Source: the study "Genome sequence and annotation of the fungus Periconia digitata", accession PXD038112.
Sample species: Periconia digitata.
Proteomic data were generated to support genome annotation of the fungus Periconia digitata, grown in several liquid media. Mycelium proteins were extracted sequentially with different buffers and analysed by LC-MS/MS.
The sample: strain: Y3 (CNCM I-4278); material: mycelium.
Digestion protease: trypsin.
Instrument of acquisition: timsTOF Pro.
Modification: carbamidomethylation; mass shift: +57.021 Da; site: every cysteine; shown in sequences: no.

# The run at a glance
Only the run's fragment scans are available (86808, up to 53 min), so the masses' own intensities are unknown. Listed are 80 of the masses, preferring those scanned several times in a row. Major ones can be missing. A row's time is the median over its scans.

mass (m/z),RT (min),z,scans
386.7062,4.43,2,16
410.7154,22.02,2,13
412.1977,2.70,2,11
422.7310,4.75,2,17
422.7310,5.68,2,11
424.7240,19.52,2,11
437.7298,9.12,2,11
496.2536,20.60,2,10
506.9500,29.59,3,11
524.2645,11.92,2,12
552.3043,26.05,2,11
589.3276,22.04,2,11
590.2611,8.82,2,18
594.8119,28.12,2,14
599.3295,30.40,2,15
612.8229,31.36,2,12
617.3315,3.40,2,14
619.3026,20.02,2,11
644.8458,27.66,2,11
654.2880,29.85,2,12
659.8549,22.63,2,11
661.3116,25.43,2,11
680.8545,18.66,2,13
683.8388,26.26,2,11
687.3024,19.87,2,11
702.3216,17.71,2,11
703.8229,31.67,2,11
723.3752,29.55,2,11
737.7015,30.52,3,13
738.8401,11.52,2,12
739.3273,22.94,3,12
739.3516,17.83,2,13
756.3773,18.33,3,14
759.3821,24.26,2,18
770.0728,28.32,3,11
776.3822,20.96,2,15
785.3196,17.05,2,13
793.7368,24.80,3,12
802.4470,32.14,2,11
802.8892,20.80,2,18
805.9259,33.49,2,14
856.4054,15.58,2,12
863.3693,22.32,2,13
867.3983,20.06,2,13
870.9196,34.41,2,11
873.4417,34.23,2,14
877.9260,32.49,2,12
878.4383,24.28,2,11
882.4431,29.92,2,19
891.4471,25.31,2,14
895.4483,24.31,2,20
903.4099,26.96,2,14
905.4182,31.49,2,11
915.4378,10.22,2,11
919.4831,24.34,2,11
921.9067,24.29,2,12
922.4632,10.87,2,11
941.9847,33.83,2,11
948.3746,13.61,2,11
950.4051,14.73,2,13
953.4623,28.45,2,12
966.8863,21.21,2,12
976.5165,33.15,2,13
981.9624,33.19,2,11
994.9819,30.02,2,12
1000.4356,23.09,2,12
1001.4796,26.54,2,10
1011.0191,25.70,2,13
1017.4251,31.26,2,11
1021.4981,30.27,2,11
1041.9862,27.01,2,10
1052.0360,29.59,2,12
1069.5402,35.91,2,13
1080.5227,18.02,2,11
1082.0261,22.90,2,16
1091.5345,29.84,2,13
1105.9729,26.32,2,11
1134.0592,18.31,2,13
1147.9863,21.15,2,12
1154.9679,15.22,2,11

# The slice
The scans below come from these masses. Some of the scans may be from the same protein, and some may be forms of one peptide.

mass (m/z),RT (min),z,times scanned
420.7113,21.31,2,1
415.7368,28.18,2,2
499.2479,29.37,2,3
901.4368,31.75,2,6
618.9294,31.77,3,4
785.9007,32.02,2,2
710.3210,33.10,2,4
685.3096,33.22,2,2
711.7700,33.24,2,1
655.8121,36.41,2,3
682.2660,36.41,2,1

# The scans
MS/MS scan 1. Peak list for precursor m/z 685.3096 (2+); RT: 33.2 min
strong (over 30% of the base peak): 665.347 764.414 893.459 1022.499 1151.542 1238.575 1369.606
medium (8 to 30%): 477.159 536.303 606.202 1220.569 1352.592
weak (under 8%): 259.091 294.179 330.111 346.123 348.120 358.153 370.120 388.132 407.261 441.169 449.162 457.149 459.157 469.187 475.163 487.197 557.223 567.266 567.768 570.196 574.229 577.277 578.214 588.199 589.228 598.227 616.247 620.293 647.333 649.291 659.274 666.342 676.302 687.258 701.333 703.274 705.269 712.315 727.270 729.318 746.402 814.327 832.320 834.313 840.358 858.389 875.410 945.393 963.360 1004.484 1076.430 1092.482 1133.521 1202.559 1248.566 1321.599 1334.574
ID: MSEEEVEELFK [99%]
Labelled peaks: prec (1369.606), y10 (1238.575), y8 (1022.499), y9 (1151.542), y7 (893.459), y6 (764.414), y5 (665.347), y10-H2O (1220.569), b5 (606.202), y4 (536.303), b4 (477.159), y8-H2O (1004.484), b6 (705.269), b7 (834.313), b3-H2O (330.111), y3 (407.261), int SEEE (475.163), b3 (348.120), prec-H2O++ (676.302), b6-H2O (687.258), y9-H2O (1133.521), y2 (294.179), int SEE (346.123), y5-H2O (647.333), b5-H2O (588.199), b8 (963.360), y9-NH3++ (567.768), int EEEV (487.197), int EEE (388.132), y9-H2O++ (567.266), b9 (1076.430), int EE (259.091), b4-H2O (459.157), int EEE-H2O (370.120), y6-H2O (746.402)

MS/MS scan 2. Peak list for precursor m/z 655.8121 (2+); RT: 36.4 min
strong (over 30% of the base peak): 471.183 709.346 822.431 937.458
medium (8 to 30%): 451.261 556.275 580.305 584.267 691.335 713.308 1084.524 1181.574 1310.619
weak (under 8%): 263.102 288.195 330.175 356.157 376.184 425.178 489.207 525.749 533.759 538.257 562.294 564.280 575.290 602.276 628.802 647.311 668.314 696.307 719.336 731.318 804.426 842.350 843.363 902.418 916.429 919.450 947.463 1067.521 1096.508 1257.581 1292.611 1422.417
ID: EPFDIEEYIR [99%]
Labelled peaks: y5 (709.346), y7 (937.458), y6 (822.431), b4-H2O (471.183), prec (1310.619), y8 (1084.524), y4 (580.305), y9 (1181.574), y5-H2O (691.335), b5-H2O (584.267), y3 (451.261), b6-H2O (713.308), y7-H2O (919.450), int FD (263.102), y6-H2O (804.426), b3-H2O (356.157), y4-H2O (562.294), b5 (602.276), y8-H2O++ (533.759), b6 (731.318), b7-H2O (842.350), int FDI (376.184)

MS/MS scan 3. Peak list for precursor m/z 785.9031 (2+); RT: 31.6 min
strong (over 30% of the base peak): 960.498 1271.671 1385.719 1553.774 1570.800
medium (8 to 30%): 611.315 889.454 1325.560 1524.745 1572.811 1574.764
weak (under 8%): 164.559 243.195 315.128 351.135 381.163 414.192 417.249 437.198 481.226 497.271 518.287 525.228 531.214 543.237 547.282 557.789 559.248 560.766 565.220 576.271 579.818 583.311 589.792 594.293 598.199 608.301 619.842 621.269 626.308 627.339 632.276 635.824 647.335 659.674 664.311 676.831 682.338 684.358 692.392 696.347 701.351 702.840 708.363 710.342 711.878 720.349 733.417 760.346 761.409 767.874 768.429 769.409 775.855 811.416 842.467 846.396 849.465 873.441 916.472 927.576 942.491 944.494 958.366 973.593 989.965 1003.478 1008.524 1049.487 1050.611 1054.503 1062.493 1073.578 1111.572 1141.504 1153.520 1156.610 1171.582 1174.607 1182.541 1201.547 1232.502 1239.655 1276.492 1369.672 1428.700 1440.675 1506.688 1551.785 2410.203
ID: GQNPTLAEITELER [99%]
Labelled peaks: prec (1570.800), y11 (1271.671), y12 (1385.719), y8 (960.498), y7 (889.454), b6 (611.315), y10-H2O (1156.610), y12-H2O++ (684.358), y11-H2O++ (627.339), y5 (647.335), y9 (1073.578), y3 (417.249), y8-H2O (942.491), b6-NH3 (594.293)

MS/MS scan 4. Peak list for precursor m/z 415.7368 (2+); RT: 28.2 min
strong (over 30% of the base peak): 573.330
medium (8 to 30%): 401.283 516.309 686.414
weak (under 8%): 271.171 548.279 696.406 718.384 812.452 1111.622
ID: GSLGDLLR [99%]
Labelled peaks: y5 (573.330), y6 (686.414), y4 (516.309), y3 (401.283)

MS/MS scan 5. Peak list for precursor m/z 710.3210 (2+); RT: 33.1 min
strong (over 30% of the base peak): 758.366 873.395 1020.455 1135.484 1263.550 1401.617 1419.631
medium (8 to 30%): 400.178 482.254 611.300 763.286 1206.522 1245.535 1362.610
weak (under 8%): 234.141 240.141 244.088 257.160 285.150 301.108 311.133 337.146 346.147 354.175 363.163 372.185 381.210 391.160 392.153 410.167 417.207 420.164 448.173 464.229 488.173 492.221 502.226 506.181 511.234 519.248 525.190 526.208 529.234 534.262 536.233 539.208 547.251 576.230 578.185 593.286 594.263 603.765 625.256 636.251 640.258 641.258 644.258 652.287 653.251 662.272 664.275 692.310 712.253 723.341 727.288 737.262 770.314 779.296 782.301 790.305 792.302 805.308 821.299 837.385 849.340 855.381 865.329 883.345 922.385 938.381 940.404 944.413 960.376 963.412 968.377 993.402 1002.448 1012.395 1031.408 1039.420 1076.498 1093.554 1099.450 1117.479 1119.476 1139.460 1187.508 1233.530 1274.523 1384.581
ID: GVGADFDFETFSK [99%]
Labelled peaks: y11 (1263.550), prec (1419.631), y9 (1135.484), y7 (873.395), y8 (1020.455), y6 (758.366), y5 (611.300), y11-H2O (1245.535), y10 (1206.522), y4 (482.254), y12 (1362.610), b5 (400.178), y3 (381.210), b7-H2O (644.258), b6 (547.251), b7 (662.272), y5-H2O (593.286), a4 (257.160), b9 (938.381), int GADF (391.160), b4 (285.150), b6-H2O (529.234), y2 (234.141), a6 (519.248), y9-H2O (1117.479), y7-H2O (855.381), b10 (1039.420), y5-NH3 (594.263), int DFDF (525.190), y8-H2O (1002.448), int FDFE (539.208), y8-NH3++ (502.226), a5 (372.185), y10++ (603.765), int FDF (410.167)

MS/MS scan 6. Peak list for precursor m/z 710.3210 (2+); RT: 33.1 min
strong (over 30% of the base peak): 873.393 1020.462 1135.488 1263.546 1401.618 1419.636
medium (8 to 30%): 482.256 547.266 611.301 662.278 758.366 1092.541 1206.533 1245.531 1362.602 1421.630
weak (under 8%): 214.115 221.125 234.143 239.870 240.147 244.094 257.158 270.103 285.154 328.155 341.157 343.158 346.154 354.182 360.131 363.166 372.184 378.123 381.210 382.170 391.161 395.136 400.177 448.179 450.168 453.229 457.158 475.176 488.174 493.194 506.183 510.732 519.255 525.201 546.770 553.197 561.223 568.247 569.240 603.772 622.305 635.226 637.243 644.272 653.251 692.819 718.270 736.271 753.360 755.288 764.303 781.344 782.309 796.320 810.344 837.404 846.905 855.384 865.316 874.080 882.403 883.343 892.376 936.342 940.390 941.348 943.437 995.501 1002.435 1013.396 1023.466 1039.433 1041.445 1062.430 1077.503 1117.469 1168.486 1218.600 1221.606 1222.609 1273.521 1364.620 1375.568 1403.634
Same precursor as scan 5 and at about the same time. Recurring here: that scan's y6, y7, y8, y9, y10, y10++, y11 and y12.
ID: GVGADFDFETFSK [99%]
Labelled peaks: y11 (1263.546), prec (1419.636), y9 (1135.488), y7 (873.393), y8 (1020.462), y5 (611.301), y6 (758.366), y10 (1206.533), y12 (1362.602), y4 (482.256), y11-H2O (1245.531), b7 (662.278), b5 (400.177), y9-H2O (1117.469), y3 (381.210), y2 (234.143), y8-H2O (1002.435), b5-H2O (382.170), a4 (257.158), y8++ (510.732), int GADF (391.161), y7-H2O (855.384), b4 (285.154), y10++ (603.772), b3 (214.115), y9++ (568.247), b7-H2O (644.272), int VGAD (343.158), b10 (1039.433), b12 (1273.521), a5 (372.184), b11-H2O (1168.486)

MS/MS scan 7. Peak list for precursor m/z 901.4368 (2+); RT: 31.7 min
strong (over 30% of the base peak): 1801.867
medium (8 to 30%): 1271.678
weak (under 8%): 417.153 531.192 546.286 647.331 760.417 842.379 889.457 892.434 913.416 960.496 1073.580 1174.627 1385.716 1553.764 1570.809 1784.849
Against scan 3, this peptide measures about 231.07 Da heavier. Recurring here: that scan's y5, y7, y8, y9, y11 and y12. Shifted by that mass: scan 3's b6 to 842.379 (b8 here).
ID: ACGQNPTLAEITELER [99%]
Labelled peaks: prec (1801.867), y11 (1271.678), y8 (960.496), b5 (531.192), y12 (1385.716), b8 (842.379), y14 (1570.809), y7 (889.457), y5 (647.331), y6 (760.417), prec-H2O++ (892.434), y9 (1073.580), b9 (913.416), y10 (1174.627), y4 (546.286), y14-NH3 (1553.764), b4 (417.153)

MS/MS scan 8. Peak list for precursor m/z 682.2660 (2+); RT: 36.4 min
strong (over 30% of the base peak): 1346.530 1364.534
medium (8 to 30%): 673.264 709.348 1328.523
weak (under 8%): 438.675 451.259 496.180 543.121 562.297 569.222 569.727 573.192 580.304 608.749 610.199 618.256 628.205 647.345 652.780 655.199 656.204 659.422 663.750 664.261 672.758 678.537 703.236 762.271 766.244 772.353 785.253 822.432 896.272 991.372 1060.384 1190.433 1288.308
Relative to scan 2, the neutral mass is about 52.91 Da heavier. The peaks in common include that scan's y3, y4, y5 and y6. Moved by the same mass: that scan's b5 to 655.199.
ID: EPFDIEEYIR plus an iron(III) ion in place of three protons (+52.911 Da), site not determined [75%] / none of these [25%]
Labelled peaks: prec-H2O++ (673.264), y5 (709.348), y6 (822.432), y4 (580.304), y3 (451.259), y4-H2O (562.297), b5 (655.199), y9-H2O++ (608.749), y8++ (569.222)

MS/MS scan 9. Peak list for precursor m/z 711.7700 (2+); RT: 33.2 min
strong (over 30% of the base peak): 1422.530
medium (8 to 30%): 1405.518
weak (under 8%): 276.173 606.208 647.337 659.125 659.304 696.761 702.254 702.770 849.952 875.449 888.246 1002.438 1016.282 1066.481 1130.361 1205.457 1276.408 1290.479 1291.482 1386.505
ID: MSEEEVEELFK plus an iron(III) ion in place of three protons (+52.911 Da), site not determined [40%] / none of these [60%]
Labelled peaks: prec (1422.530), y10 (1291.482), prec-H2O++ (702.770), b10 (1276.408), y7-H2O (875.449), b5 (659.125), y5-H2O (647.337), b8 (1016.282), y2-H2O (276.173)

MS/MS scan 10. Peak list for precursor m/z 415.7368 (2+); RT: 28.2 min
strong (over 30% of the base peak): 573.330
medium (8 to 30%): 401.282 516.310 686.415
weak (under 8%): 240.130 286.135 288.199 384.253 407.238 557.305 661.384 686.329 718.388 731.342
The same precursor as scan 4 and at about the same time. Recurring here: scan 4's y3, y4, y5 and y6.
ID: GSLGDLLR [99%]
Labelled peaks: y5 (573.330), y6 (686.415), y4 (516.310), y3 (401.282), y3-NH3 (384.253), int LGD (286.135), b3-H2O (240.130), y2 (288.199)

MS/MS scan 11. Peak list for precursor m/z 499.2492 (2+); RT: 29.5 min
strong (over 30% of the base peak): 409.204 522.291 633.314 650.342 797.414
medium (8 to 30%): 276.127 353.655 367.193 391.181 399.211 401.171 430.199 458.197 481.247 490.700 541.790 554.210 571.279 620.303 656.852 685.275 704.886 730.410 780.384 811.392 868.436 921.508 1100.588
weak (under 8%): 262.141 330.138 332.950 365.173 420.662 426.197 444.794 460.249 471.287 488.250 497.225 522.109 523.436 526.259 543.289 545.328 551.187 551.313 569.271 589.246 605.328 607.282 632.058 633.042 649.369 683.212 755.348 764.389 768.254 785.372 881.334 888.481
ID: EAFQLFDK [99%]
Labelled peaks: y6 (797.414), y4 (522.291), y5-NH3 (633.314), y5 (650.342), y3 (409.204), y6-NH3 (780.384), y7 (868.436), b4-H2O (458.197), y6++ (399.211), b5-H2O (571.279), y2 (262.141), int AFQL (460.249), b3-H2O (330.138)

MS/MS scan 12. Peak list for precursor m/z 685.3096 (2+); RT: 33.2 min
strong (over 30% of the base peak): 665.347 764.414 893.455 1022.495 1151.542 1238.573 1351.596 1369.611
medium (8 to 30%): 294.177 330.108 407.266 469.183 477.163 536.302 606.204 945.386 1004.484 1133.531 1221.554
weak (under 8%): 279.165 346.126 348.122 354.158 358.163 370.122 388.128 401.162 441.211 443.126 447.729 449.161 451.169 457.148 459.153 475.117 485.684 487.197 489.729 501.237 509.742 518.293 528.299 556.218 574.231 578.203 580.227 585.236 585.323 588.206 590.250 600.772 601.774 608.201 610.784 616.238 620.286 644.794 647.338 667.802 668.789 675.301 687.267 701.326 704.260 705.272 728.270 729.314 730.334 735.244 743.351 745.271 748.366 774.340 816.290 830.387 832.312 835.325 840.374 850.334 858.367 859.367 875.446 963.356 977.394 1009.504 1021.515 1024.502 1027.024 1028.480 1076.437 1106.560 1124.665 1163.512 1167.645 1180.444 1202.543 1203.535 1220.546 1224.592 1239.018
Same precursor as scan 1 and at about the same time. Recurring here: that scan's y3, y4, y5, y6, y7, y8, y9 and y10.
ID: MSEEEVEELFK [99%]
Labelled peaks: prec (1369.611), y10 (1238.573), y8 (1022.495), y7 (893.455), y9 (1151.542), y6 (764.414), y5 (665.347), b5 (606.204), y4 (536.302), y8-H2O (1004.484), b4 (477.163), b3-H2O (330.108), y10-NH3 (1221.554), y9-H2O (1133.531), y3 (407.266), y2 (294.177), b6-H2O (687.267), b6 (705.272), b8 (963.356), y7-H2O (875.446), b9 (1076.437), b3 (348.122), y5-H2O (647.338), y10-H2O++ (610.784), b4-H2O (459.153), y4-H2O (518.293), int EEEV (487.197)

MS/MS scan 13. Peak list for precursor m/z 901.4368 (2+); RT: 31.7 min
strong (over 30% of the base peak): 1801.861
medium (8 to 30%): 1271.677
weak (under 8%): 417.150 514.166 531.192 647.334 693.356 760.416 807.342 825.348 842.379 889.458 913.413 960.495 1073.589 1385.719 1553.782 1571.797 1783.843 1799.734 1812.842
Same precursor as scan 7 and at about the same time. Recurring here: scan 7's b9, y5, y6, y7, y8, y9, y11 and y12.
ID: ACGQNPTLAEITELER [90%]
Labelled peaks: prec (1801.861), y11 (1271.677), y8 (960.495), b5 (531.192), y7 (889.458), b9 (913.413), b8 (842.379), y5 (647.334), y12 (1385.719), y6 (760.416), b4 (417.150), b5-NH3 (514.166), y9 (1073.589), y14-NH3 (1553.782), b8-NH3 (825.348), y12++ (693.356)

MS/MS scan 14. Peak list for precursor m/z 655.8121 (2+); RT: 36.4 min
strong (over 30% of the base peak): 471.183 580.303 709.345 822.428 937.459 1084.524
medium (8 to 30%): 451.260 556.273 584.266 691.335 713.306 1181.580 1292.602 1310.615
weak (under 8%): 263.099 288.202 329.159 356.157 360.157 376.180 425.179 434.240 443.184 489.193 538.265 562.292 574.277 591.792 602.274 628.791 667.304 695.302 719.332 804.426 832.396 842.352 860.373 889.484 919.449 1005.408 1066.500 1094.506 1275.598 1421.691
The same precursor as scan 2 and at about the same time. Shared peaks include that scan's b5, y3, y4, y5, y6, y7, y8 and y9.
ID: EPFDIEEYIR [99%]
Labelled peaks: y5 (709.345), y6 (822.428), y7 (937.459), b4-H2O (471.183), y8 (1084.524), y4 (580.303), y9 (1181.580), prec (1310.615), b5-H2O (584.266), y3 (451.260), y5-H2O (691.335), b6-H2O (713.306), y7-H2O (919.449), b7-H2O (842.352), y6-H2O (804.426), int FD (263.099), y2 (288.202), y4-H2O (562.292), b5 (602.274), b3-H2O (356.157), b4 (489.193), y8-H2O (1066.500), b8-H2O (1005.408), y3-NH3 (434.240), int FDI (376.180), b7 (860.373)

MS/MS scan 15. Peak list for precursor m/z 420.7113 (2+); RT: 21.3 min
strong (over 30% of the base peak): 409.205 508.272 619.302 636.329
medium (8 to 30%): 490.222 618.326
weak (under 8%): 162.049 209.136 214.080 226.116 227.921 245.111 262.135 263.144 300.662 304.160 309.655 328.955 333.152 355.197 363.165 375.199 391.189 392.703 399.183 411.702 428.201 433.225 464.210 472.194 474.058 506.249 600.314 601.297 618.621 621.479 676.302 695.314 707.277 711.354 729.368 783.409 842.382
ID: GFQVFDK [99%]
Labelled peaks: y5 (636.329), y5-NH3 (619.302), y4 (508.272), y3 (409.205), y5-H2O (618.326), int QVFD (490.222), b6-H2O (676.302), y2 (262.135), y3-H2O (391.189), b3 (333.152), prec-H2O++ (411.702), y2-NH3 (245.111), int FQV (375.199)

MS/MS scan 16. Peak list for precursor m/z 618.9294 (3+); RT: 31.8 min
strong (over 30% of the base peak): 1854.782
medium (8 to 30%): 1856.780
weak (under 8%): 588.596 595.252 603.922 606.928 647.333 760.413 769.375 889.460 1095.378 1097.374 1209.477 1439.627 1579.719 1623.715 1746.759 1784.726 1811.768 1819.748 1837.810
ID: ACGQNPTLAEITELER plus an iron(III) ion in place of three protons (+52.911 Da), site not determined [40%] / none of these [60%]
Labelled peaks: prec (1854.782), y14 (1623.715), y5 (647.333), y6 (760.413), b10 (1095.378), y15+++ (595.252)

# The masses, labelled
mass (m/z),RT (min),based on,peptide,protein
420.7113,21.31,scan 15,GFQVFDK,Calmodulin (A0A9W4UFP1)
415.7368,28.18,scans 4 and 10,GSLGDLLR,Calmodulin (A0A9W4UFP1)
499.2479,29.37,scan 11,EAFQLFDK,Calmodulin (A0A9W4UFP1)
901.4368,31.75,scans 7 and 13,ACGQNPTLAEITELER,Calmodulin (A0A9W4UFP1)
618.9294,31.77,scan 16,ACGQNPTLAEITELER with an iron(III) ion in place of three protons (+52.911 Da) (unlocalised) (only a guess),"Calmodulin (A0A9W4UFP1), if the peptide is right"
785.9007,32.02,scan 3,GQNPTLAEITELER,Calmodulin (A0A9W4UFP1)
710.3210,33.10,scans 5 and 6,GVGADFDFETFSK,Calmodulin (A0A9W4UFP1)
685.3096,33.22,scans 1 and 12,MSEEEVEELFK,Calmodulin (A0A9W4UFP1)
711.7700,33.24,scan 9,MSEEEVEELFK with an iron(III) ion in place of three protons (+52.911 Da) (unlocalised) (only a guess),"Calmodulin (A0A9W4UFP1), if the peptide is right"
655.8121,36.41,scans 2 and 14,EPFDIEEYIR,Calmodulin (A0A9W4UFP1)
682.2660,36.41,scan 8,EPFDIEEYIR with an iron(III) ion in place of three protons (+52.911 Da); the site is not settled (uncertain),"Calmodulin (A0A9W4UFP1), if the peptide is right"

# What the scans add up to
- Scans 1, 2, 3, 4, 5, 6, 7, 10, 11, 12, 13, 14 and 15: 8 peptides of Calmodulin (PDIGIT_LOCUS8672, A0A9W4UFP1). These scans cover residues 8-15, 24-60, 70-86 and 108-118 of its 167 residues. Scans 8, 9 and 16 may belong here too.